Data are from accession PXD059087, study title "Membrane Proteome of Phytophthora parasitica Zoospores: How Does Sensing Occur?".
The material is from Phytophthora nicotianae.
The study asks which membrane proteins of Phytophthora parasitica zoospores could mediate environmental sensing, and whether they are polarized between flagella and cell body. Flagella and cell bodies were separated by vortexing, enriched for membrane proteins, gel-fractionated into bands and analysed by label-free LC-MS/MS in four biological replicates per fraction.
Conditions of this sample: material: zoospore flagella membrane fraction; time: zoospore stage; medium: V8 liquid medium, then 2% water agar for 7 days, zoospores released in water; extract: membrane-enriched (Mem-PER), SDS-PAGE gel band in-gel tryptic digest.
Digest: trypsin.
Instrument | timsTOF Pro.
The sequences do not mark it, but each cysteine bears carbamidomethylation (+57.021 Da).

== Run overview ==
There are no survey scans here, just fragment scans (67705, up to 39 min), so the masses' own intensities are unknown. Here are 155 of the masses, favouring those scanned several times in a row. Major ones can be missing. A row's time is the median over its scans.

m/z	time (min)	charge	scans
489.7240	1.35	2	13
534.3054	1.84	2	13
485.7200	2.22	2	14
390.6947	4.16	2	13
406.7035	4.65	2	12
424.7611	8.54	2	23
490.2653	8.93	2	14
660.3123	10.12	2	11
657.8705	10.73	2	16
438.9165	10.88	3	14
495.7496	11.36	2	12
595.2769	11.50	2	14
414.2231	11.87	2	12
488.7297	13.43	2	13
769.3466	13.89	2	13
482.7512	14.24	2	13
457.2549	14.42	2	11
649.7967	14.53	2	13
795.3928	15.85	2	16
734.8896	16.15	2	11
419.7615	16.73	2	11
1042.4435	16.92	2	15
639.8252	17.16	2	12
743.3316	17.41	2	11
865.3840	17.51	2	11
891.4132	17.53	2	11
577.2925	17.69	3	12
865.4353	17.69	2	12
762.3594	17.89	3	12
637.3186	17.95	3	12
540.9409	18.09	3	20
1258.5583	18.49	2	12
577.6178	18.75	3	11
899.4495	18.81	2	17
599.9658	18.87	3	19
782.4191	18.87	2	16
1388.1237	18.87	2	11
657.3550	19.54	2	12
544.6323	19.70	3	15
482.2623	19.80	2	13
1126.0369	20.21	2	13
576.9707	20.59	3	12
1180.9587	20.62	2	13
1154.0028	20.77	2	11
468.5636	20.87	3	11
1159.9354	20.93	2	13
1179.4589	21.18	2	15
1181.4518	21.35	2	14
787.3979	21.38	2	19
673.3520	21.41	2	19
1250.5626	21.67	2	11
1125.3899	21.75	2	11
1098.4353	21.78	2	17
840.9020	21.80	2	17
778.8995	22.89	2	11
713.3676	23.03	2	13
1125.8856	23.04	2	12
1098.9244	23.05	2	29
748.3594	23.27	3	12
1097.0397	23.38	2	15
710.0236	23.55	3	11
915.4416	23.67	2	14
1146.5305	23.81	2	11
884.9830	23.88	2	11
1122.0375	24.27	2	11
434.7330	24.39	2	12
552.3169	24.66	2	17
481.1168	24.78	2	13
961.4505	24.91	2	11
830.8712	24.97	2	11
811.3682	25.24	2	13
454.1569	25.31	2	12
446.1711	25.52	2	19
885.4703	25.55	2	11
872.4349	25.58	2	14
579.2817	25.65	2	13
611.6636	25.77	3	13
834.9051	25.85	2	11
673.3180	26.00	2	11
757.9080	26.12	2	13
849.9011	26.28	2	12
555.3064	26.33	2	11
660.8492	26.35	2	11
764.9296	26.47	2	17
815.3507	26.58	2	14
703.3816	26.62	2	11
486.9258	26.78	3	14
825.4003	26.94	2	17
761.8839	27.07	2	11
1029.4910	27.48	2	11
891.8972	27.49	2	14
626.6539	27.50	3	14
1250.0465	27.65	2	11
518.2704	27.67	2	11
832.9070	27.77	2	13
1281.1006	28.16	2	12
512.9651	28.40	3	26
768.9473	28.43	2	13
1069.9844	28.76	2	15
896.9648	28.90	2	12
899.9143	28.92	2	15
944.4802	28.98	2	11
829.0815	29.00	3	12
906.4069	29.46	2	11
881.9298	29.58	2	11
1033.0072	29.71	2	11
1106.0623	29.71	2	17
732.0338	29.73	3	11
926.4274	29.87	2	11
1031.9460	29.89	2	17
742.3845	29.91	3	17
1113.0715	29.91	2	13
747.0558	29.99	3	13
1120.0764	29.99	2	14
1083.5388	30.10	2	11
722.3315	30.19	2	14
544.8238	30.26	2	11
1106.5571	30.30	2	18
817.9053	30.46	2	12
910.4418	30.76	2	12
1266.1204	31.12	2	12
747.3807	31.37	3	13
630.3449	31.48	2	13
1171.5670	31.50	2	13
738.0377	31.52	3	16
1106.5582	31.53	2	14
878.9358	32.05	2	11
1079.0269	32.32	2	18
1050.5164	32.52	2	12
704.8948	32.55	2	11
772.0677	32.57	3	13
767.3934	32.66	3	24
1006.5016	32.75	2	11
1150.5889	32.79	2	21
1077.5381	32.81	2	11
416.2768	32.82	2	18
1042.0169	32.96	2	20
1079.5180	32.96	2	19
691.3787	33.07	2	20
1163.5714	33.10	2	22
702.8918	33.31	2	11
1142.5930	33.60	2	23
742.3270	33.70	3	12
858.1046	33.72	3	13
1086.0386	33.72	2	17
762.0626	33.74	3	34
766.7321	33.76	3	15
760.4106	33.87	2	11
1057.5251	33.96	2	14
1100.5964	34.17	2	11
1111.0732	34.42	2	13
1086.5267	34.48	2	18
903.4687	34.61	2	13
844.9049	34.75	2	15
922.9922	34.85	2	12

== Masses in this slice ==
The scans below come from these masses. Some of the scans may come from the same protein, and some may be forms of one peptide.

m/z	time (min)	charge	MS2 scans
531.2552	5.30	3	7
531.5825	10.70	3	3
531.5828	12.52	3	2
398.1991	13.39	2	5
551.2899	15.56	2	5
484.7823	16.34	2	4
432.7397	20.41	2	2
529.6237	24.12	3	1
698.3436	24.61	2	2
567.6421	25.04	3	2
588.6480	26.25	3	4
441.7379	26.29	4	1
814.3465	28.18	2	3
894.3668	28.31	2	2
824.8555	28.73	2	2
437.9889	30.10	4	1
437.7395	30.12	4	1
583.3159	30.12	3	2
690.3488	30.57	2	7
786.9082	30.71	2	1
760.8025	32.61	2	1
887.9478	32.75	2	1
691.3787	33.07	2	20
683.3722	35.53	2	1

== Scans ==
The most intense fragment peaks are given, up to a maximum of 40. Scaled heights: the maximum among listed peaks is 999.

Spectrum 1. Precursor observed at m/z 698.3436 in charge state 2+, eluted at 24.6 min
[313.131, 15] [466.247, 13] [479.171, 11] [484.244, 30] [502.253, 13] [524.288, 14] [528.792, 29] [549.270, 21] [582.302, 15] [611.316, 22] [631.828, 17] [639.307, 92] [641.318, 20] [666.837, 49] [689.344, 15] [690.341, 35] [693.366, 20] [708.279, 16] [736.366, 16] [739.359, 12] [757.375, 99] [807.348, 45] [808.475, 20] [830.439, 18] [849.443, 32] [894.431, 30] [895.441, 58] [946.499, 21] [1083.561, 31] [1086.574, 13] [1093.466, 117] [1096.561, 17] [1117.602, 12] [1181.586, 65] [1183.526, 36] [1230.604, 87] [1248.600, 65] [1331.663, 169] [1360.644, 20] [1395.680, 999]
Suggested sequence: DVSSIHPLPHM[+15.9949]F
Conf.: very strong
From: Succinate dehydrogenase [ubiquinone] iron-sulfur subunit, mitochondrial (AM588_10002771, A0A0W8CSB2)
Fragment assignments: 757.375 = y6, 894.431 = y7, 1181.586 = y10, 502.253 = b5, 639.307 = b6, 736.366 = b7, 849.443 = b8, 946.499 = b9, 1083.561 = b10, 1230.604 = b11, 830.439 = y7-CH4SO, 631.828 = y11-H2O(2+), 484.244 = b5-H2O, 611.316 = a6, 689.344 = prec-H2O(2+), 1395.680 = prec

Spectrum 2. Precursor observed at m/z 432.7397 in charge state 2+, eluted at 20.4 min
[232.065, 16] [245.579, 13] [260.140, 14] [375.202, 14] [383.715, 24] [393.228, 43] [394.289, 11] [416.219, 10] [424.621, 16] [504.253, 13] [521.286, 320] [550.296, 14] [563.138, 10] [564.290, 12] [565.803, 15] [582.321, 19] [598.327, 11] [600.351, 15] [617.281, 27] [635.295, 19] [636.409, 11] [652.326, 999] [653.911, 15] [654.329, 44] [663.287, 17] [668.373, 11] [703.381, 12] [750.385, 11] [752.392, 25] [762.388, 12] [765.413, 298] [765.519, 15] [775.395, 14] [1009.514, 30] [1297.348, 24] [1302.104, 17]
Suggested sequence: VLMQAFR
Conf.: very strong
From: Succinate dehydrogenase [ubiquinone] iron-sulfur subunit, mitochondrial (AM588_10002771, A0A0W8CSB2)
Fragment assignments: 393.228 = y3, 521.286 = y4, 652.326 = y5, 765.413 = y6, 504.253 = y4-NH3, 635.295 = y5-NH3

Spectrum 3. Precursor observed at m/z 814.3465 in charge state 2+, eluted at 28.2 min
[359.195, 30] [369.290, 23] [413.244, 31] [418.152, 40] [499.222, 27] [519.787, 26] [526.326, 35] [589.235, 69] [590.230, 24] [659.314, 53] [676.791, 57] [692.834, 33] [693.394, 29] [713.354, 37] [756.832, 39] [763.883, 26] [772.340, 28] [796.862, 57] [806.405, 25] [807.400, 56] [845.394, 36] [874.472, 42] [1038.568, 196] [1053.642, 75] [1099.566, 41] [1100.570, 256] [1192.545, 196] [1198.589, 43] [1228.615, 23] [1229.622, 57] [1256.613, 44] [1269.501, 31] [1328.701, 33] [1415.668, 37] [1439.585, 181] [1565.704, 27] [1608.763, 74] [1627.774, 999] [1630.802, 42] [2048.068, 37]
Suggested sequence: STSCPSYWWNPDK
Conf.: very strong
From: Succinate dehydrogenase [ubiquinone] iron-sulfur subunit, mitochondrial (AM588_10002771, A0A0W8CSB2)
Fragment assignments: 359.195 = y3, 659.314 = y5, 845.394 = y6, 1192.545 = y9, 676.791 = y10(2+), 1269.501 = b10

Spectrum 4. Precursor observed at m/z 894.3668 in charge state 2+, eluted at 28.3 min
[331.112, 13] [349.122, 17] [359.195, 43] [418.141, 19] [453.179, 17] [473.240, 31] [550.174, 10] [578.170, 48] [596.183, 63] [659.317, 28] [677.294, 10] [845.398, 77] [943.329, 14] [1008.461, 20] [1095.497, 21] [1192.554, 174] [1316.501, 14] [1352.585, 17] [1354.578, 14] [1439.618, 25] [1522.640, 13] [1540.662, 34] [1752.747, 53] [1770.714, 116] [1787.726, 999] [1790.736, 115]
Compared with scan 3, this peptide measures about 160.04 Da heavier. The peaks in common include that scan's y3, y5, y6 and y9.
Suggested sequence: CSTSCPSYWWNPDK
Conf.: very strong
From: Succinate dehydrogenase [ubiquinone] iron-sulfur subunit, mitochondrial (AM588_10002771, A0A0W8CSB2)
Fragment assignments: 359.195 = y3, 473.240 = y4, 659.317 = y5, 845.398 = y6, 1008.461 = y7, 1095.497 = y8, 1192.554 = y9, 1352.585 = y10, 1439.618 = y11, 1540.662 = y12, 349.122 = b3, 596.183 = b5, 943.329 = b8, 1522.640 = y12-H2O, 331.112 = b3-H2O, 418.141 = b4-H2O, 578.170 = b5-H2O, 1787.726 = prec

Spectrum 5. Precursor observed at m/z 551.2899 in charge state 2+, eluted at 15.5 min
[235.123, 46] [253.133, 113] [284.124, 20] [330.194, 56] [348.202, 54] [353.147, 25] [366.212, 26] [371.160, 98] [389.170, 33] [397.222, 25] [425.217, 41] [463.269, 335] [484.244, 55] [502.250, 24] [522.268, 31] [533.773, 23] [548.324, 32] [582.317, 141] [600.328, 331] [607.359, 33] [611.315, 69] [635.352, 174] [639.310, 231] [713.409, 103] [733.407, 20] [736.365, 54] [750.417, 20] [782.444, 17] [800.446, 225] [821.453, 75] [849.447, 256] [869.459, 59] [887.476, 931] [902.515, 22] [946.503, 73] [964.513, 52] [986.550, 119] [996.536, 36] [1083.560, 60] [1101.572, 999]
Relative to scan 1, this peptide measures about 294.11 Da lighter. The peaks in common include that scan's b5, b6, b7, b8 and b9. Moved by the same mass: scan 1's y6 to 463.269 (y4 here), y7 to 600.328 (y5 here), y10 to 887.476 (y8 here).
Suggested sequence: DVSSIHPLPH
Conf.: very strong
From: Succinate dehydrogenase [ubiquinone] iron-sulfur subunit, mitochondrial (AM588_10002771, A0A0W8CSB2)
Fragment assignments: 253.133 = y2, 366.212 = y3, 463.269 = y4, 600.328 = y5, 713.409 = y6, 800.446 = y7, 887.476 = y8, 986.550 = y9, 389.170 = b4, 502.250 = b5, 639.310 = b6, 736.365 = b7, 849.447 = b8, 946.503 = b9, 348.202 = y3-H2O, 782.444 = y7-H2O, 869.459 = y8-H2O, 284.124 = b3-H2O, 371.160 = b4-H2O, 484.244 = b5-H2O, 611.315 = a6, 821.453 = a8, 1101.572 = prec, 425.217 = int(SSIH)

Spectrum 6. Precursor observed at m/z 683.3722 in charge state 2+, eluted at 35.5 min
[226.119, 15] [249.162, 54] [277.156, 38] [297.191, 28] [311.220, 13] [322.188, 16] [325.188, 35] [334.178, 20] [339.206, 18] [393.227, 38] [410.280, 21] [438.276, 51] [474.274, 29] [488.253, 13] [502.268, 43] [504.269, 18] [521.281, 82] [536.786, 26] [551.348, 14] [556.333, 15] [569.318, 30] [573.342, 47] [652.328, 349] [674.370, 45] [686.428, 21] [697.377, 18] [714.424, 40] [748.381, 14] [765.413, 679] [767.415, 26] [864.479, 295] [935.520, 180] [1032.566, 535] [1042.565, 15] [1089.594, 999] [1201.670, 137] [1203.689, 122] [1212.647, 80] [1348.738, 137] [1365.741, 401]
Compared with scan 2, the neutral mass is about 501.26 Da heavier. The peaks in common include scan 2's y3, y4, y5 and y6.
Suggested sequence: YLGPAVLMQAFR
Conf.: very strong
From: Succinate dehydrogenase [ubiquinone] iron-sulfur subunit, mitochondrial (AM588_10002771, A0A0W8CSB2)
Fragment assignments: 322.188 = y2, 393.227 = y3, 521.281 = y4, 652.328 = y5, 765.413 = y6, 864.479 = y7, 935.520 = y8, 1032.566 = y9, 1089.594 = y10, 277.156 = b2, 334.178 = b3, 502.268 = b5, 714.424 = b7, 748.381 = y6-NH3, 536.786 = y10-NH3(2+), 249.162 = a2, 474.274 = a5, 686.428 = a7, 674.370 = prec-H2O(2+), 1365.741 = prec, 226.119 = int(GPA), 325.188 = int(GPAV), 339.206 = int(LGPA)

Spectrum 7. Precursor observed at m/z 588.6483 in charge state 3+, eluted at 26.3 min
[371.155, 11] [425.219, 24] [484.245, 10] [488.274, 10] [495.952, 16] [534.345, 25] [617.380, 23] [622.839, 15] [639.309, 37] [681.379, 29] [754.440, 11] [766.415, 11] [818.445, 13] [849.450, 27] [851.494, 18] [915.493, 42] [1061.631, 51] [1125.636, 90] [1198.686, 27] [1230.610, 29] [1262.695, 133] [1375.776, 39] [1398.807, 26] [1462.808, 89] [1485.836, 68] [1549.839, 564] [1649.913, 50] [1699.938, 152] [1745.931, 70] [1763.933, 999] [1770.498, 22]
Relative to scan 1, the neutral mass is about 368.25 Da heavier. The peaks in common include that scan's b6, b8 and b11. Moved by the same mass: scan 1's y6 to 1125.636 (y9 here), y7 to 1262.695 (y10 here), y10 to 1549.839 (y13 here).
Suggested sequence: DVSSIHPLPHM[+15.9949]FVIR
Conf.: very strong
From: Succinate dehydrogenase [ubiquinone] iron-sulfur subunit, mitochondrial (AM588_10002771, A0A0W8CSB2)
Fragment assignments: 534.345 = y4, 681.379 = y5, 818.445 = y6, 915.493 = y7, 1125.636 = y9, 1262.695 = y10, 1375.776 = y11, 1462.808 = y12, 488.274 = y12(3+), 1549.839 = y13, 639.309 = b6, 849.450 = b8, 1230.610 = b11, 617.380 = y5-CH4SO, 754.440 = y6-CH4SO, 851.494 = y7-CH4SO, 1061.631 = y9-CH4SO, 1198.686 = y10-CH4SO, 1398.807 = y12-CH4SO, 1485.836 = y13-CH4SO, 766.415 = y13-H2O(2+), 371.155 = b4-H2O, 484.245 = b5-H2O, 1763.933 = prec, 425.219 = int(SSIH)

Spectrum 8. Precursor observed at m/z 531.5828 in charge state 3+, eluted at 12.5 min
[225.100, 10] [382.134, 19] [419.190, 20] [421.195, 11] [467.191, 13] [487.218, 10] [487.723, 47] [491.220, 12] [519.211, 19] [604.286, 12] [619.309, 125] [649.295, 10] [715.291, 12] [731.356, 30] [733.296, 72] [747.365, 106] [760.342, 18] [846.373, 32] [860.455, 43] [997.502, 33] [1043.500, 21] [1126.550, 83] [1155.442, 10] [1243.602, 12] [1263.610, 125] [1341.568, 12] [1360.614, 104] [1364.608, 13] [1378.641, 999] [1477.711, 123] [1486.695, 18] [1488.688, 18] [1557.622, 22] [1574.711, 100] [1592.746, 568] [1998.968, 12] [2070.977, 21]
Suggested sequence: DVN[+0.9840]HEHLQSIEDR
Conf.: strong
From: Succinate dehydrogenase [ubiquinone] iron-sulfur subunit, mitochondrial (AM588_10002771, A0A0W8CSB2)
Fragment assignments: 419.190 = y3, 619.309 = y5, 747.365 = y6, 860.455 = y7, 997.502 = y8, 1126.550 = y9, 1263.610 = y10, 1378.641 = y11, 1477.711 = y12, 467.191 = b4, 733.296 = b6, 846.373 = b7, 487.723 = b8(2+), 1360.614 = y11-H2O, 715.291 = b6-H2O, 1592.746 = prec

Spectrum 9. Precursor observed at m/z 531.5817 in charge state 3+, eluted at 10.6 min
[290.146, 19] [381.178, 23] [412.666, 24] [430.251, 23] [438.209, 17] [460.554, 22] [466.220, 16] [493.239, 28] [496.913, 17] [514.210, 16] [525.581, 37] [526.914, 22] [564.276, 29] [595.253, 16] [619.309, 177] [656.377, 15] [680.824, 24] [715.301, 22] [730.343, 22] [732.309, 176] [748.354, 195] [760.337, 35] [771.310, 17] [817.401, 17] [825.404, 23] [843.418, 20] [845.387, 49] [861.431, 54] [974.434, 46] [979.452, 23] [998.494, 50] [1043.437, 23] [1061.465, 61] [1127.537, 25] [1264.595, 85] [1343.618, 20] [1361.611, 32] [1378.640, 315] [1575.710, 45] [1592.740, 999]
Suggested sequence: DVNHEHLQ[+0.9840]SIEDR
Conf.: very strong
From: Succinate dehydrogenase [ubiquinone] iron-sulfur subunit, mitochondrial (AM588_10002771, A0A0W8CSB2)
Fragment assignments: 290.146 = y2, 619.309 = y5, 748.354 = y6, 861.431 = y7, 998.494 = y8, 1127.537 = y9, 564.276 = y9(2+), 1264.595 = y10, 1378.640 = y11, 493.239 = y12(3+), 595.253 = b5, 732.309 = b6, 845.387 = b7, 974.434 = b8, 1061.465 = b9, 730.343 = y6-H2O, 843.418 = y7-H2O, 1361.611 = y11-NH3, 680.824 = y11-H2O(2+), 1043.437 = b9-H2O, 817.401 = a7, 525.581 = prec-H2O(3+), 1592.740 = prec

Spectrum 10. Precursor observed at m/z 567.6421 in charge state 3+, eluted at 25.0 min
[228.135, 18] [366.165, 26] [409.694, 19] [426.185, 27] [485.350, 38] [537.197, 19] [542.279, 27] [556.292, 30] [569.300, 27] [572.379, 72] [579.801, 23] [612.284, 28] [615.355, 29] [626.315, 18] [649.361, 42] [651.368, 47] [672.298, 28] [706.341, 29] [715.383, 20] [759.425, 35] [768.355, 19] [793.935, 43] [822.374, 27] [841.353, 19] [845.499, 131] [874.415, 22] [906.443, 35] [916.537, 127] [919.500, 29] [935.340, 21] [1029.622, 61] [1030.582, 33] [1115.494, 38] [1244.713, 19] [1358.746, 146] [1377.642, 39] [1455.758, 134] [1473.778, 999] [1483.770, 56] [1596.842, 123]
Suggested sequence: NIDGGNTLACLSPIKK
Conf.: very strong
From: Succinate dehydrogenase [ubiquinone] iron-sulfur subunit, mitochondrial (AM588_10002771, A0A0W8CSB2)
Fragment assignments: 485.350 = y4, 572.379 = y5, 845.499 = y7, 916.537 = y8, 1029.622 = y9, 1244.713 = y11, 651.368 = y12(2+), 1358.746 = y13, 1473.778 = y14, 793.935 = y15(2+), 228.135 = b2, 672.298 = b7, 1455.758 = y14-H2O, 768.355 = b8-NH3

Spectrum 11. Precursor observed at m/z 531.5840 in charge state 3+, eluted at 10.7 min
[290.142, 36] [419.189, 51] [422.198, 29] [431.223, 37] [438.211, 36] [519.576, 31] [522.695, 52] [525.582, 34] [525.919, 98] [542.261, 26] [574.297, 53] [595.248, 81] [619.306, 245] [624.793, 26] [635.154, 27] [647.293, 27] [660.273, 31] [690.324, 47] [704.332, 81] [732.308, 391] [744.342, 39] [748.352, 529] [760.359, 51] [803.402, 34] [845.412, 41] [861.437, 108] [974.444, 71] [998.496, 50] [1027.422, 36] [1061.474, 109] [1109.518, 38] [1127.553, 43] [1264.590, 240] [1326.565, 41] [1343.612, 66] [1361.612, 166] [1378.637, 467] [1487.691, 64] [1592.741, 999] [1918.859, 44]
The same precursor as scan 8, but 2 min earlier. A modification may sit on another residue here, which would move the fragments between the two sites. The peaks in common include that scan's y3, y5 and y11.
Suggested sequence: DVNHEHLQ[+0.9840]SIEDR
Conf.: very strong
From: Succinate dehydrogenase [ubiquinone] iron-sulfur subunit, mitochondrial (AM588_10002771, A0A0W8CSB2)
Fragment assignments: 290.142 = y2, 419.189 = y3, 619.306 = y5, 748.352 = y6, 861.437 = y7, 431.223 = y7(2+), 998.496 = y8, 1127.553 = y9, 1264.590 = y10, 1378.637 = y11, 595.248 = b5, 732.308 = b6, 974.444 = b8, 1061.474 = b9, 1109.518 = y9-H2O, 1361.612 = y11-NH3, 525.582 = prec-H2O(3+), 1592.741 = prec

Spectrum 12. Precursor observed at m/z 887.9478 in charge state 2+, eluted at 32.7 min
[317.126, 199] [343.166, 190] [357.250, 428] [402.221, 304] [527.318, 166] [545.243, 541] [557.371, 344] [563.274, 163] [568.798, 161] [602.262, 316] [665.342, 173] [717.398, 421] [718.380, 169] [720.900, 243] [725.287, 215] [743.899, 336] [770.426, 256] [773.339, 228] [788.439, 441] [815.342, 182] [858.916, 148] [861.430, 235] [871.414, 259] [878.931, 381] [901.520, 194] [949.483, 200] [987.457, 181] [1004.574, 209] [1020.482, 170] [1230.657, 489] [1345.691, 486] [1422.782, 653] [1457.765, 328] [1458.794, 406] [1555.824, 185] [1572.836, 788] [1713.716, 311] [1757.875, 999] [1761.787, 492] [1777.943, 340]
Suggested sequence: AMNIDGGNTLACLSPIK
Conf.: very strong
From: Succinate dehydrogenase [ubiquinone] iron-sulfur subunit, mitochondrial (AM588_10002771, A0A0W8CSB2)
Fragment assignments: 357.250 = y3, 557.371 = y5, 717.398 = y6, 788.439 = y7, 901.520 = y8, 1230.657 = y12, 1345.691 = y13, 1572.836 = y15, 317.126 = b3, 545.243 = b5, 602.262 = b6, 773.339 = b8, 987.457 = b10, 770.426 = y7-H2O, 878.931 = prec-H2O(2+)

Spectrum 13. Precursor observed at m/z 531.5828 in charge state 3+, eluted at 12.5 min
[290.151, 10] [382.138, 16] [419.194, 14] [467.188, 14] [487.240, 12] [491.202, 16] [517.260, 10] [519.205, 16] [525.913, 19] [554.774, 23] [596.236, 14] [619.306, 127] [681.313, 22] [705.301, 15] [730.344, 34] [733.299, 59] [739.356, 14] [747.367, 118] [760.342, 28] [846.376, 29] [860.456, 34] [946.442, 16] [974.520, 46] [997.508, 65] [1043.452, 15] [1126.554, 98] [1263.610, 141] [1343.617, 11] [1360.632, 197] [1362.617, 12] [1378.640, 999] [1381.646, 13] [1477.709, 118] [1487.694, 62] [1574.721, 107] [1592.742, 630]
Same precursor as scan 8 and at about the same time. The peaks in common include that scan's y5, y6, y7, y8, y9, y10, y11 and y12.
Suggested sequence: DVN[+0.9840]HEHLQSIEDR
Conf.: strong
From: Succinate dehydrogenase [ubiquinone] iron-sulfur subunit, mitochondrial (AM588_10002771, A0A0W8CSB2)
Fragment assignments: 290.151 = y2, 419.194 = y3, 619.306 = y5, 747.367 = y6, 860.456 = y7, 997.508 = y8, 1126.554 = y9, 1263.610 = y10, 1378.640 = y11, 1477.709 = y12, 739.356 = y12(2+), 467.188 = b4, 596.236 = b5, 733.299 = b6, 846.376 = b7, 730.344 = y6-NH3, 554.774 = y9-H2O(2+), 1360.632 = y11-H2O, 681.313 = y11-NH3(2+), 1043.452 = b9-H2O, 705.301 = a6, 525.913 = prec-NH3(3+), 1592.742 = prec, 382.138 = int(N[+0.9840]HE)

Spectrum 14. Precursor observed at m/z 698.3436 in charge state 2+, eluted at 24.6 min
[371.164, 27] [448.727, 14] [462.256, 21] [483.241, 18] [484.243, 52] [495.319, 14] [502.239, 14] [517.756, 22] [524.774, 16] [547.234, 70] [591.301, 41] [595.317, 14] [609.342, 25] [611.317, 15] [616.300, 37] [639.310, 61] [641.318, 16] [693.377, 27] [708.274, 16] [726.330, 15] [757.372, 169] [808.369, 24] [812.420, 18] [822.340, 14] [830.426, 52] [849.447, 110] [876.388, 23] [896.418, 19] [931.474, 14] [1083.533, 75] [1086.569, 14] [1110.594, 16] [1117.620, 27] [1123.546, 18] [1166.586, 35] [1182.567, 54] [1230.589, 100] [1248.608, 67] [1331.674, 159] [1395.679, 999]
Same precursor as scan 1 and at about the same time. Shared peaks include that scan's b6, b8, b11 and y6.
Suggested sequence: DVSSIHPLPHM[+15.9949]F
Conf.: weak
Close rivals: DVSSIHPLPH[+15.9949]MF (very weak); DVSSIHPLP[+15.9949]HMF (very weak)
From: Succinate dehydrogenase [ubiquinone] iron-sulfur subunit, mitochondrial (AM588_10002771, A0A0W8CSB2), if the peptide is right
Fragment assignments (best match): 547.234 = y4, 757.372 = y6, 639.310 = b6, 849.447 = b8, 1230.589 = b11, 693.377 = y6-CH4SO, 830.426 = y7-CH4SO, 484.243 = b5-H2O, 611.317 = a6, 1395.679 = prec

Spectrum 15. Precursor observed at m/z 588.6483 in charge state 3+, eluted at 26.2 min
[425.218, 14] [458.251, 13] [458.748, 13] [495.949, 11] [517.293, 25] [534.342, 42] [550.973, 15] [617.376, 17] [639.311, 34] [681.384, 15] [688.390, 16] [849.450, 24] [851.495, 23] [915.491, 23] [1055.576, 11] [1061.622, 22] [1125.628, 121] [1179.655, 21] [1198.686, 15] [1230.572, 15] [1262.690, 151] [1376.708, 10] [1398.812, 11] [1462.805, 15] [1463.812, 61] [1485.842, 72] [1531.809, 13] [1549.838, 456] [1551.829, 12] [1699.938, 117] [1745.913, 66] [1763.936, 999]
Same precursor as scan 7 and at about the same time. The peaks in common include that scan's b8, y4, y5, y7, y9, y10, y12 and y13.
Suggested sequence: DVSSIHPLPHM[+15.9949]FVIR
Conf.: very strong
From: Succinate dehydrogenase [ubiquinone] iron-sulfur subunit, mitochondrial (AM588_10002771, A0A0W8CSB2)
Fragment assignments: 534.342 = y4, 681.384 = y5, 915.491 = y7, 458.251 = y7(2+), 1125.628 = y9, 1262.690 = y10, 688.390 = y11(2+), 1462.805 = y12, 1549.838 = y13, 639.311 = b6, 849.450 = b8, 617.376 = y5-CH4SO, 851.495 = y7-CH4SO, 1198.686 = y10-CH4SO, 1398.812 = y12-CH4SO, 1485.842 = y13-CH4SO, 1763.936 = prec, 425.218 = int(SSIH)

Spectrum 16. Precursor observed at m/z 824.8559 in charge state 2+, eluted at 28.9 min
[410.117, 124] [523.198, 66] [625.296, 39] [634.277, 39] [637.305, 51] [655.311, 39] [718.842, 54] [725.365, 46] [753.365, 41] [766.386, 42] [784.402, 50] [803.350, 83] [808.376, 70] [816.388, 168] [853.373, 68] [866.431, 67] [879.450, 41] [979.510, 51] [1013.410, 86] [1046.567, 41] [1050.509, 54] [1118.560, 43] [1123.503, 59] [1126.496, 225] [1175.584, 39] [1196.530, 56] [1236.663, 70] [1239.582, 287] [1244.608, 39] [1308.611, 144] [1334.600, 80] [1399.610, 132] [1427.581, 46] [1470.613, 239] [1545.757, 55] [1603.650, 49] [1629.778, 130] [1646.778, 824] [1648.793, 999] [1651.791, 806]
Suggested sequence: KLDGM[+15.9949]YECILCAC
Conf.: moderate
From: Succinate dehydrogenase [ubiquinone] iron-sulfur subunit, mitochondrial (AM588_10002771, A0A0W8CSB2), if the peptide is right
Fragment assignments: 410.117 = y3, 523.198 = y4, 853.373 = b7, 1013.410 = b8, 1126.496 = b9, 1239.582 = b10, 1399.610 = b11, 1175.584 = b10-CH4SO

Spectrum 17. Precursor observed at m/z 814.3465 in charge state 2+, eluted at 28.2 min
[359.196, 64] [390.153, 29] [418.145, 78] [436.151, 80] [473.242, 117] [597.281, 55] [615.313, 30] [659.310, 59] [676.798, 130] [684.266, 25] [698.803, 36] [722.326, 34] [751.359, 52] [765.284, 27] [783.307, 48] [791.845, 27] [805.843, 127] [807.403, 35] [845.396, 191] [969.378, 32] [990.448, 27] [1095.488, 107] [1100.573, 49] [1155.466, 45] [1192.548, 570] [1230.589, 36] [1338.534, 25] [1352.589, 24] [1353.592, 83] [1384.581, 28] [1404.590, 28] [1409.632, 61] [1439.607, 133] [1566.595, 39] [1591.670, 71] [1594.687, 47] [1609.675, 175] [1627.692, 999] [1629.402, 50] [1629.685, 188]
The same precursor as scan 3 and at about the same time. Recurring here: that scan's y3, y5, y6, y9 and y10(2+).
Suggested sequence: STSCPSYWWNPDK
Conf.: very strong
From: Succinate dehydrogenase [ubiquinone] iron-sulfur subunit, mitochondrial (AM588_10002771, A0A0W8CSB2)
Fragment assignments: 359.196 = y3, 473.242 = y4, 659.310 = y5, 845.396 = y6, 1095.488 = y8, 1192.548 = y9, 1352.589 = y10, 676.798 = y10(2+), 1439.607 = y11, 436.151 = b4, 783.307 = b7, 969.378 = b8, 1155.466 = b9, 990.448 = y7-H2O, 418.145 = b4-H2O, 765.284 = b7-H2O, 805.843 = prec-NH3(2+), 1627.692 = prec

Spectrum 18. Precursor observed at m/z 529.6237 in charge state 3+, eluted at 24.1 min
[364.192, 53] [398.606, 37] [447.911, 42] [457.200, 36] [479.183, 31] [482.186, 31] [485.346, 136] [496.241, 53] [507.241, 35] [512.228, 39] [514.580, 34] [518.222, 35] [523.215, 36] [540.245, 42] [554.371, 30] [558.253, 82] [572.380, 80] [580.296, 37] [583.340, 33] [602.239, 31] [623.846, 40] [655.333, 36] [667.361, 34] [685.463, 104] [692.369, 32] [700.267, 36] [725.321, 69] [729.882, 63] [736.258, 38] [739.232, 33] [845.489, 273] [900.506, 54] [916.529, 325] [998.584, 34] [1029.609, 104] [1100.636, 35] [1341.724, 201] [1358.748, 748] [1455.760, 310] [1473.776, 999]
Against scan 10, the neutral mass is about 114.06 Da lighter. The peaks in common include that scan's y4, y5, y7, y8, y9, y13 and y14. Moved by the same mass: that scan's b7 to 558.253 (b6 here).
Suggested sequence: IDGGNTLACLSPIKK
Conf.: very strong
From: Succinate dehydrogenase [ubiquinone] iron-sulfur subunit, mitochondrial (AM588_10002771, A0A0W8CSB2)
Fragment assignments: 485.346 = y4, 572.380 = y5, 685.463 = y6, 845.489 = y7, 916.529 = y8, 1029.609 = y9, 1358.748 = y13, 1473.776 = y14, 457.200 = b5, 558.253 = b6, 554.371 = y5-H2O, 1341.724 = y13-NH3, 1455.760 = y14-H2O, 540.245 = b6-H2O

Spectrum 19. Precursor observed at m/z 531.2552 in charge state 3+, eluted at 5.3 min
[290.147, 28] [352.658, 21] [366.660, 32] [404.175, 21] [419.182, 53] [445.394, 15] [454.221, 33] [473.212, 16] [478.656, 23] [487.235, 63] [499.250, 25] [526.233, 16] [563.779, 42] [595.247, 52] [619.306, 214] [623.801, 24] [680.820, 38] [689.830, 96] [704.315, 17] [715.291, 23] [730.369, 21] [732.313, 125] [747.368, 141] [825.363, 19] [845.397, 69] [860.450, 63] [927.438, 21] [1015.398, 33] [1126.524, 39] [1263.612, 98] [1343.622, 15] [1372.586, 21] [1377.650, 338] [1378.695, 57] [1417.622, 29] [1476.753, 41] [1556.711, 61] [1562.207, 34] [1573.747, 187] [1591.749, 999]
Against scan 9, the neutral mass is about 0.98 Da lighter. Shared peaks include scan 9's b5, b6, b7, y2 and y5. Shifted by that mass, divided by the ion's charge: scan 9's y6 to 747.368, y7 to 860.450, y9(2+) to 563.779, y10 to 1263.612, y11 to 1377.650.
Suggested sequence: DVNHEHLQSIEDR
Conf.: very strong
From: Succinate dehydrogenase [ubiquinone] iron-sulfur subunit, mitochondrial (AM588_10002771, A0A0W8CSB2)
Fragment assignments: 290.147 = y2, 419.182 = y3, 619.306 = y5, 747.368 = y6, 860.450 = y7, 499.250 = y8(2+), 563.779 = y9(2+), 1263.612 = y10, 1377.650 = y11, 595.247 = b5, 732.313 = b6, 366.660 = b6(2+), 845.397 = b7, 487.235 = b8(2+), 1417.622 = b12, 623.801 = y10-NH3(2+), 680.820 = y11-NH3(2+), 715.291 = b6-NH3, 704.315 = a6, 1591.749 = prec

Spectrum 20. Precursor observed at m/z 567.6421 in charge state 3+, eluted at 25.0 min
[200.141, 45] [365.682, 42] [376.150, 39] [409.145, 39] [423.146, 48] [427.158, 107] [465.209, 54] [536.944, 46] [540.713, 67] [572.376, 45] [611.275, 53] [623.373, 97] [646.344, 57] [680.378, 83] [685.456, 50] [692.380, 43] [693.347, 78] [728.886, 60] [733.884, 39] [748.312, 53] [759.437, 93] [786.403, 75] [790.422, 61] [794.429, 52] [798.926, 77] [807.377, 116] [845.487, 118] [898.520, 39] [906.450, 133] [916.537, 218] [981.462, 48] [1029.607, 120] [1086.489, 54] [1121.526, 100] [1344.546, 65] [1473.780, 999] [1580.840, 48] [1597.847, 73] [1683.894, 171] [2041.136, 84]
Same precursor as scan 10 and at about the same time. The peaks in common include scan 10's y5, y7, y8, y9 and y14.
Suggested sequence: NIDGGNTLACLSPIKK
Conf.: strong
From: Succinate dehydrogenase [ubiquinone] iron-sulfur subunit, mitochondrial (AM588_10002771, A0A0W8CSB2)
Fragment assignments: 572.376 = y5, 685.456 = y6, 845.487 = y7, 916.537 = y8, 1029.607 = y9, 1473.780 = y14, 898.520 = y8-H2O, 728.886 = y14-NH3(2+), 200.141 = a2

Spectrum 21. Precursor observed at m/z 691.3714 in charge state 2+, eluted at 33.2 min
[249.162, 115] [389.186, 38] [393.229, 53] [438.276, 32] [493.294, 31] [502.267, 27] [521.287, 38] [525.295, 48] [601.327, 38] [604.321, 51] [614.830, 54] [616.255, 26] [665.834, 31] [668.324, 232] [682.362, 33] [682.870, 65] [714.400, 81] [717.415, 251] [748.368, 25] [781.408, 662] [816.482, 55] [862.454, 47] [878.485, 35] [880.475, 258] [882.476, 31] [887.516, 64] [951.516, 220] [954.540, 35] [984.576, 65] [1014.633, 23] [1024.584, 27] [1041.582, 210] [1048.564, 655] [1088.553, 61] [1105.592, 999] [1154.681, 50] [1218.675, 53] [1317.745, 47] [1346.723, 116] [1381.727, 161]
Compared with scan 6, this peptide measures about 16.00 Da heavier. The peaks in common include that scan's b5, y3 and y4. Moved by the same mass: that scan's y5 to 668.324, y6 to 781.408, y7 to 880.475, y8 to 951.516, y9 to 1048.564.
Suggested sequence: YLGPAVLM[+15.9949]QAFR
Conf.: very strong
From: Succinate dehydrogenase [ubiquinone] iron-sulfur subunit, mitochondrial (AM588_10002771, A0A0W8CSB2)
Fragment assignments: 393.229 = y3, 521.287 = y4, 668.324 = y5, 781.408 = y6, 880.475 = y7, 951.516 = y8, 1048.564 = y9, 1105.592 = y10, 1218.675 = y11, 502.267 = b5, 604.321 = y5-CH4SO, 816.482 = y7-CH4SO, 887.516 = y8-CH4SO, 984.576 = y9-CH4SO, 1088.553 = y10-NH3, 1154.681 = y11-CH4SO, 249.162 = a2, 682.362 = prec-H2O(2+), 389.186 = int(LM[+15.9949]Q)

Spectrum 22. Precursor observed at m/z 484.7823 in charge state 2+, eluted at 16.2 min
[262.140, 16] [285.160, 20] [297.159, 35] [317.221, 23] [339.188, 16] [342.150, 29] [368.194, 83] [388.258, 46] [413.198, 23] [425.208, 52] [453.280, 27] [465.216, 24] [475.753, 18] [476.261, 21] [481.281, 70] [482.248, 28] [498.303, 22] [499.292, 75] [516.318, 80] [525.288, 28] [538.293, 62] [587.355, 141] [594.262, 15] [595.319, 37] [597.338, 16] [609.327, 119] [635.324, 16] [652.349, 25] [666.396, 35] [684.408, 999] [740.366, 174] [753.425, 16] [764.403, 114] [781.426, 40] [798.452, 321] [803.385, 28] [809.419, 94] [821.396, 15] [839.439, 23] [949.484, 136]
Suggested sequence: GLNPAQAIGK
Conf.: very strong
From: Succinate dehydrogenase [ubiquinone] iron-sulfur subunit, mitochondrial (AM588_10002771, A0A0W8CSB2)
Fragment assignments: 317.221 = y3, 388.258 = y4, 516.318 = y5, 587.355 = y6, 684.408 = y7, 798.452 = y8, 285.160 = b3, 652.349 = b7, 499.292 = y5-NH3, 781.426 = y8-NH3, 635.324 = b7-NH3, 297.159 = int(PAQ), 368.194 = int(PAQA), 481.281 = int(PAQAI)
Probably mixed in: QVMALYDK [z=2] - 262.140 = y2, 425.208 = y3, 538.293 = y4, 609.327 = y5, 740.366 = y6, 821.396 = b7, 839.439 = y7

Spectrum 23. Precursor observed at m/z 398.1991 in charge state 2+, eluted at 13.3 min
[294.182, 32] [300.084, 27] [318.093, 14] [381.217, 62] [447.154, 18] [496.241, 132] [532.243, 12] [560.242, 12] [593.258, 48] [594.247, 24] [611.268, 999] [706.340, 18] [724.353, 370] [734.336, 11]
Suggested sequence: ALDDSFK
Conf.: very strong
From: Succinate dehydrogenase [ubiquinone] iron-sulfur subunit, mitochondrial (AM588_10002771, A0A0W8CSB2)
Fragment assignments: 294.182 = y2, 381.217 = y3, 496.241 = y4, 611.268 = y5, 724.353 = y6, 593.258 = y5-H2O, 594.247 = y5-NH3, 706.340 = y6-H2O, 300.084 = int(DDS-H2O), 318.093 = int(DDS)

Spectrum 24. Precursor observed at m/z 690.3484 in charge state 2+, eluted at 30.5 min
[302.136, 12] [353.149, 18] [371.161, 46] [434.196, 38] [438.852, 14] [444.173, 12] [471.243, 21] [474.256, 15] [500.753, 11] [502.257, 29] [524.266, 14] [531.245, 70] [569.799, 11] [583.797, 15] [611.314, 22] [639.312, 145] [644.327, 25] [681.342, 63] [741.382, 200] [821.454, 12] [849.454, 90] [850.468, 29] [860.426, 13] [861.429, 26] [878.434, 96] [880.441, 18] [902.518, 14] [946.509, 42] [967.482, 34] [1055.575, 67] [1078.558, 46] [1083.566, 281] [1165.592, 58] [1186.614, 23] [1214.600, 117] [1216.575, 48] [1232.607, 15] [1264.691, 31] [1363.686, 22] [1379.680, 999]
Compared with scan 1, the neutral mass is about 15.99 Da lighter. The peaks in common include scan 1's b5, b6, b8, b9 and b10. Shifted by that mass: scan 1's b11 to 1214.600, y6 to 741.382, y7 to 878.434, y10 to 1165.592.
Suggested sequence: DVSSIHPLPHMF
Conf.: very strong
From: Succinate dehydrogenase [ubiquinone] iron-sulfur subunit, mitochondrial (AM588_10002771, A0A0W8CSB2)
Fragment assignments: 434.196 = y3, 531.245 = y4, 644.327 = y5, 741.382 = y6, 878.434 = y7, 1078.558 = y9, 1165.592 = y10, 302.136 = b3, 502.257 = b5, 639.312 = b6, 849.454 = b8, 946.509 = b9, 1083.566 = b10, 1214.600 = b11, 371.161 = b4-H2O, 474.256 = a5, 821.454 = a8, 1055.575 = a10, 1186.614 = a11, 681.342 = prec-H2O(2+), 1379.680 = prec

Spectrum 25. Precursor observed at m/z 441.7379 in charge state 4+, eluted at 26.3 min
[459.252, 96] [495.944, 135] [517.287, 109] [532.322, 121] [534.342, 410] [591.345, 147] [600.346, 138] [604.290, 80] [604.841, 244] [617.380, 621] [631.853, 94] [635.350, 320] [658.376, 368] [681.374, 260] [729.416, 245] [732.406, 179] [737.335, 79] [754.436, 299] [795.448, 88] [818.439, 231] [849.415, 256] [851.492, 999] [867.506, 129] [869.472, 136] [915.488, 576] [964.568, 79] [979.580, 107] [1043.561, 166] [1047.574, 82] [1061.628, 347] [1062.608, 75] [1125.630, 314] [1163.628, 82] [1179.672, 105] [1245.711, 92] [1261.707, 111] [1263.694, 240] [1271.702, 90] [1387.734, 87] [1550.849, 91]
The same neutral mass as scan 7, at another charge and at about the same time. The peaks in common include scan 7's y4, y5, y6, y7 and y9.
Suggested sequence: DVSSIHPLPHM[+15.9949]FVIR
Conf.: very strong
From: Succinate dehydrogenase [ubiquinone] iron-sulfur subunit, mitochondrial (AM588_10002771, A0A0W8CSB2)
Fragment assignments: 534.342 = y4, 681.374 = y5, 818.439 = y6, 915.488 = y7, 1125.630 = y9, 631.853 = y10(2+), 459.252 = y11(3+), 517.287 = y13(3+), 617.380 = y5-CH4SO, 754.436 = y6-CH4SO, 851.492 = y7-CH4SO, 1061.628 = y9-CH4SO

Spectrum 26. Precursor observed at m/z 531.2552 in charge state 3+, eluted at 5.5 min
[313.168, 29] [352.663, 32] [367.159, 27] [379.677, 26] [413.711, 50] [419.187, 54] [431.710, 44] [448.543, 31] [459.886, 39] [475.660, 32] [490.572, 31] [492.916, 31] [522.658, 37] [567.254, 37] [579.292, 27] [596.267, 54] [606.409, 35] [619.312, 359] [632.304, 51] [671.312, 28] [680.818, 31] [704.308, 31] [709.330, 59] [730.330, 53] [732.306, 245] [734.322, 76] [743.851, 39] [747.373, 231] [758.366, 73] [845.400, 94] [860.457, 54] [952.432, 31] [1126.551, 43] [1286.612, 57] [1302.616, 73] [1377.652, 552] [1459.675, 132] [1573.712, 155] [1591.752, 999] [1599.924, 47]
Same precursor as scan 19 and at about the same time. Shared peaks include that scan's b6, b7, y3, y5, y6, y7 and y11.
Suggested sequence: DVNHEHLQSIEDR
Conf.: very strong
From: Succinate dehydrogenase [ubiquinone] iron-sulfur subunit, mitochondrial (AM588_10002771, A0A0W8CSB2)
Fragment assignments: 419.187 = y3, 619.312 = y5, 747.373 = y6, 860.457 = y7, 1126.551 = y9, 632.304 = y10(2+), 1377.652 = y11, 492.916 = y12(3+), 732.306 = b6, 845.400 = b7, 1302.616 = b11, 709.330 = b12(2+), 730.330 = y6-NH3, 680.818 = y11-NH3(2+), 1459.675 = y12-NH3, 1591.752 = prec

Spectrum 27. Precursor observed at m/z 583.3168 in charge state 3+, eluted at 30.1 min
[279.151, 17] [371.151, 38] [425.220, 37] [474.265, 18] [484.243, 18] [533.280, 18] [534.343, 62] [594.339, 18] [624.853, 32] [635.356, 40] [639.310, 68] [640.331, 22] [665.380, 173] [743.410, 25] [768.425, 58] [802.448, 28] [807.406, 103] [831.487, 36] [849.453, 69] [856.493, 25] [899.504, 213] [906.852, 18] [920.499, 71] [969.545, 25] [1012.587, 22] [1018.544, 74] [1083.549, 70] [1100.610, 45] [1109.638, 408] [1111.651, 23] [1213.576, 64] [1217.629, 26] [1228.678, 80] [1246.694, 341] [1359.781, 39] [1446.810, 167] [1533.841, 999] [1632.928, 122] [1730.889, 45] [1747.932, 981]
Against scan 25, the neutral mass is about 15.99 Da lighter. Shared peaks include that scan's y4. Shifted by that mass: that scan's y5 to 665.380, y6 to 802.448, y7 to 899.504, y9 to 1109.638.
Suggested sequence: DVSSIHPLPHMFVIR
Conf.: very strong
From: Succinate dehydrogenase [ubiquinone] iron-sulfur subunit, mitochondrial (AM588_10002771, A0A0W8CSB2)
Fragment assignments: 534.343 = y4, 665.380 = y5, 802.448 = y6, 899.504 = y7, 1012.587 = y8, 1109.638 = y9, 1246.694 = y10, 1359.781 = y11, 1446.810 = y12, 1533.841 = y13, 1632.928 = y14, 639.310 = b6, 849.453 = b8, 425.220 = b8(2+), 1083.549 = b10, 371.151 = b4-H2O, 484.243 = b5-H2O, 533.280 = b10-H2O(2+), 1747.932 = prec

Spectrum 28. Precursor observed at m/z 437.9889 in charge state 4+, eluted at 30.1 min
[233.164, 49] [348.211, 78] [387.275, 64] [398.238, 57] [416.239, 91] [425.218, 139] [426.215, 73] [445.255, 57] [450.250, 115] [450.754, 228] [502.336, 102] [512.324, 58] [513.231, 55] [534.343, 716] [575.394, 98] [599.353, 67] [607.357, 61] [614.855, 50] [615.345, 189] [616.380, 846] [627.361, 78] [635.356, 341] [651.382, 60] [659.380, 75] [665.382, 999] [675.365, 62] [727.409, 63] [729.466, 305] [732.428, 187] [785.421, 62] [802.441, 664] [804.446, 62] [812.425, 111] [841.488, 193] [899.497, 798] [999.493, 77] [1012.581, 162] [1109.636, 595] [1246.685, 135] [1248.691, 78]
Suggested sequence: DVSSIHPLPHMFVIR picked at isotope +1
Conf.: very strong
From: Succinate dehydrogenase [ubiquinone] iron-sulfur subunit, mitochondrial (AM588_10002771, A0A0W8CSB2)
Fragment assignments: 387.275 = y3, 534.343 = y4, 665.382 = y5, 802.441 = y6, 899.497 = y7, 450.250 = y7(2+), 1012.581 = y8, 1109.636 = y9, 1246.685 = y10, 416.239 = y10(3+), 785.421 = y6-NH3, 615.345 = y10-NH3(2+), 425.218 = int(SSIH), 445.255 = int(HPLP), 513.231 = int(PHMF), 450.754 = y7(2+) M+1

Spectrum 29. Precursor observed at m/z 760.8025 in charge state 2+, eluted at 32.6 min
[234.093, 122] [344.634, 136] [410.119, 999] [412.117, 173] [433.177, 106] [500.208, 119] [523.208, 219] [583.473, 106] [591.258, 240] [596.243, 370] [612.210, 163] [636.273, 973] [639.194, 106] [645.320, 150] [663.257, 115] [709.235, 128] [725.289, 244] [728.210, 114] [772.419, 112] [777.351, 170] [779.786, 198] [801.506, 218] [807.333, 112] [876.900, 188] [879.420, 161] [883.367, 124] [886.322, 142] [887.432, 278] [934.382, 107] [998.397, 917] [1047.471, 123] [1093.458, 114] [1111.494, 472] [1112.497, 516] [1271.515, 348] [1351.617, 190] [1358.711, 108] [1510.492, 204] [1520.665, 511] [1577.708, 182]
Suggested sequence: LDGM[+15.9949]YECILCAC
Conf.: very strong
From: Succinate dehydrogenase [ubiquinone] iron-sulfur subunit, mitochondrial (AM588_10002771, A0A0W8CSB2)
Fragment assignments: 410.119 = y3, 523.208 = y4, 636.273 = y5, 433.177 = b4, 596.243 = b5, 725.289 = b6, 998.397 = b8, 1111.494 = b9, 1271.515 = b10, 1093.458 = b9-H2O, 1112.497 = b9 M+1

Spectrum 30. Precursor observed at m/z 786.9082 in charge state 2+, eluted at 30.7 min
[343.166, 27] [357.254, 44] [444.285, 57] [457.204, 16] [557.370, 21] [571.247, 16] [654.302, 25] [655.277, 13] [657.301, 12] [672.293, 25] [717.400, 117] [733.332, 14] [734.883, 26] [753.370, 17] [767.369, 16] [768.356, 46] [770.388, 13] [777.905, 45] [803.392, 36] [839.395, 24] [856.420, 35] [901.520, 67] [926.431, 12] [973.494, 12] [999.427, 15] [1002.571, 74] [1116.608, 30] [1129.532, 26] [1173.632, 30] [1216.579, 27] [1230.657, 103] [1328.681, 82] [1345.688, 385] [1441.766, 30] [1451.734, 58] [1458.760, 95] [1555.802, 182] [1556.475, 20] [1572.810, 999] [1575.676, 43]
Compared with scan 10, this peptide measures about 128.10 Da lighter. Shared peaks include scan 10's b7. Moved by the same mass: scan 10's y4 to 357.254 (y3 here), y5 to 444.285 (y4 here), y7 to 717.400 (y6 here), y9 to 901.520 (y8 here), y11 to 1116.608 (y10 here).
Suggested sequence: NIDGGNTLACLSPIK
Conf.: very strong
From: Succinate dehydrogenase [ubiquinone] iron-sulfur subunit, mitochondrial (AM588_10002771, A0A0W8CSB2)
Fragment assignments: 357.254 = y3, 444.285 = y4, 557.370 = y5, 717.400 = y6, 901.520 = y8, 1002.571 = y9, 1116.608 = y10, 1173.632 = y11, 1230.657 = y12, 1345.688 = y13, 1458.760 = y14, 343.166 = b3, 457.204 = b5, 571.247 = b6, 672.293 = b7, 856.420 = b9, 1129.532 = b11, 1216.579 = b12, 655.277 = b7-NH3, 767.369 = b8-H2O, 768.356 = b8-NH3, 839.395 = b9-NH3, 999.427 = b10-NH3, 777.905 = prec-H2O(2+), 1572.810 = prec

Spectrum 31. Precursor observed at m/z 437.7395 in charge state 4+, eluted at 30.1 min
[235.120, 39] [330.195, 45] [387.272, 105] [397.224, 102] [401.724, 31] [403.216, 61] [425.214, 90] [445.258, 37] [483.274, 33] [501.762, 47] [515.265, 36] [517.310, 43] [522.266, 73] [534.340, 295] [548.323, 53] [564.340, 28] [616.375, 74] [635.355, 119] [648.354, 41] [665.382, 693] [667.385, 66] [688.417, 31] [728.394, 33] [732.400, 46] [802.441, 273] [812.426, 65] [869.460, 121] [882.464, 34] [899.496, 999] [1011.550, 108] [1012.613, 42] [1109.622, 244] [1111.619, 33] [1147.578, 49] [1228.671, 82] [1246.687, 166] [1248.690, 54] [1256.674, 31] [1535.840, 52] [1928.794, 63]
The same neutral mass as scan 27, at another charge and at about the same time. Shared peaks include scan 27's y4, y5, y6, y7, y9 and y10.
Suggested sequence: DVSSIHPLPHMFVIR
Conf.: very strong
From: Succinate dehydrogenase [ubiquinone] iron-sulfur subunit, mitochondrial (AM588_10002771, A0A0W8CSB2)
Fragment assignments: 387.272 = y3, 534.340 = y4, 665.382 = y5, 802.441 = y6, 401.724 = y6(2+), 899.496 = y7, 1109.622 = y9, 1246.687 = y10, 517.310 = y4-NH3, 648.354 = y5-NH3, 882.464 = y7-NH3, 235.120 = int(HP), 425.214 = int(SSIH), 445.258 = int(HPLP)

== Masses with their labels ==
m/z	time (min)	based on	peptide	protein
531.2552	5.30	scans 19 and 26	DVNHEHLQSIEDR	Succinate dehydrogenase [ubiquinone] iron-sulfur subunit, mitochondrial (A0A0W8CSB2)
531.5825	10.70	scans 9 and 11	DVNHEHLQ[+0.9840]SIEDR	Succinate dehydrogenase [ubiquinone] iron-sulfur subunit, mitochondrial (A0A0W8CSB2)
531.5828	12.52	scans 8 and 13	DVN[+0.9840]HEHLQSIEDR	Succinate dehydrogenase [ubiquinone] iron-sulfur subunit, mitochondrial (A0A0W8CSB2)
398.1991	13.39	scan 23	ALDDSFK	Succinate dehydrogenase [ubiquinone] iron-sulfur subunit, mitochondrial (A0A0W8CSB2)
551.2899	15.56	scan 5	DVSSIHPLPH	Succinate dehydrogenase [ubiquinone] iron-sulfur subunit, mitochondrial (A0A0W8CSB2)
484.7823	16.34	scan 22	GLNPAQAIGK	Succinate dehydrogenase [ubiquinone] iron-sulfur subunit, mitochondrial (A0A0W8CSB2)
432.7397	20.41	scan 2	VLMQAFR	Succinate dehydrogenase [ubiquinone] iron-sulfur subunit, mitochondrial (A0A0W8CSB2)
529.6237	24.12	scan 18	IDGGNTLACLSPIKK	Succinate dehydrogenase [ubiquinone] iron-sulfur subunit, mitochondrial (A0A0W8CSB2)
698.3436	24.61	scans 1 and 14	DVSSIHPLPHM[+15.9949]F	Succinate dehydrogenase [ubiquinone] iron-sulfur subunit, mitochondrial (A0A0W8CSB2)
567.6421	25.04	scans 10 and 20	NIDGGNTLACLSPIKK	Succinate dehydrogenase [ubiquinone] iron-sulfur subunit, mitochondrial (A0A0W8CSB2)
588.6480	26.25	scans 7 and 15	DVSSIHPLPHM[+15.9949]FVIR	Succinate dehydrogenase [ubiquinone] iron-sulfur subunit, mitochondrial (A0A0W8CSB2)
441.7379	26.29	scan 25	DVSSIHPLPHM[+15.9949]FVIR	Succinate dehydrogenase [ubiquinone] iron-sulfur subunit, mitochondrial (A0A0W8CSB2)
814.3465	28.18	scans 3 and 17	STSCPSYWWNPDK	Succinate dehydrogenase [ubiquinone] iron-sulfur subunit, mitochondrial (A0A0W8CSB2)
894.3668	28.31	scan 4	CSTSCPSYWWNPDK	Succinate dehydrogenase [ubiquinone] iron-sulfur subunit, mitochondrial (A0A0W8CSB2)
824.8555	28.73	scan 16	KLDGM[+15.9949]YECILCAC (uncertain)	Succinate dehydrogenase [ubiquinone] iron-sulfur subunit, mitochondrial (A0A0W8CSB2), if the peptide is right
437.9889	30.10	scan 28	DVSSIHPLPHMFVIR picked at isotope +1	Succinate dehydrogenase [ubiquinone] iron-sulfur subunit, mitochondrial (A0A0W8CSB2)
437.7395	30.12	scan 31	DVSSIHPLPHMFVIR	Succinate dehydrogenase [ubiquinone] iron-sulfur subunit, mitochondrial (A0A0W8CSB2)
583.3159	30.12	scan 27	DVSSIHPLPHMFVIR	Succinate dehydrogenase [ubiquinone] iron-sulfur subunit, mitochondrial (A0A0W8CSB2)
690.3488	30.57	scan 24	DVSSIHPLPHMF	Succinate dehydrogenase [ubiquinone] iron-sulfur subunit, mitochondrial (A0A0W8CSB2)
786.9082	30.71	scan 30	NIDGGNTLACLSPIK	Succinate dehydrogenase [ubiquinone] iron-sulfur subunit, mitochondrial (A0A0W8CSB2)
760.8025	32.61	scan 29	LDGM[+15.9949]YECILCAC	Succinate dehydrogenase [ubiquinone] iron-sulfur subunit, mitochondrial (A0A0W8CSB2)
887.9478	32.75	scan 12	AMNIDGGNTLACLSPIK	Succinate dehydrogenase [ubiquinone] iron-sulfur subunit, mitochondrial (A0A0W8CSB2)
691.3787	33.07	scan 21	YLGPAVLM[+15.9949]QAFR	Succinate dehydrogenase [ubiquinone] iron-sulfur subunit, mitochondrial (A0A0W8CSB2)
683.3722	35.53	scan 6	YLGPAVLMQAFR	Succinate dehydrogenase [ubiquinone] iron-sulfur subunit, mitochondrial (A0A0W8CSB2)

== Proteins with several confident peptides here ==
- Scans 1, 2, 3, 4, 5, 6, 7, 8, 9, 10, 11, 12, 13, 15, 17, 18, 19, 20, 21, 22, 23, 24, 25, 26, 27, 28, 29, 30 and 31: 15 peptides of Succinate dehydrogenase [ubiquinone] iron-sulfur subunit, mitochondrial (AM588_10002771, A0A0W8CSB2). These scans cover residues 105-122, 125-139, 166-178, 181-218, 234-240 and 257-266 of its 275 residues. Scans 14 and 16 may belong here too.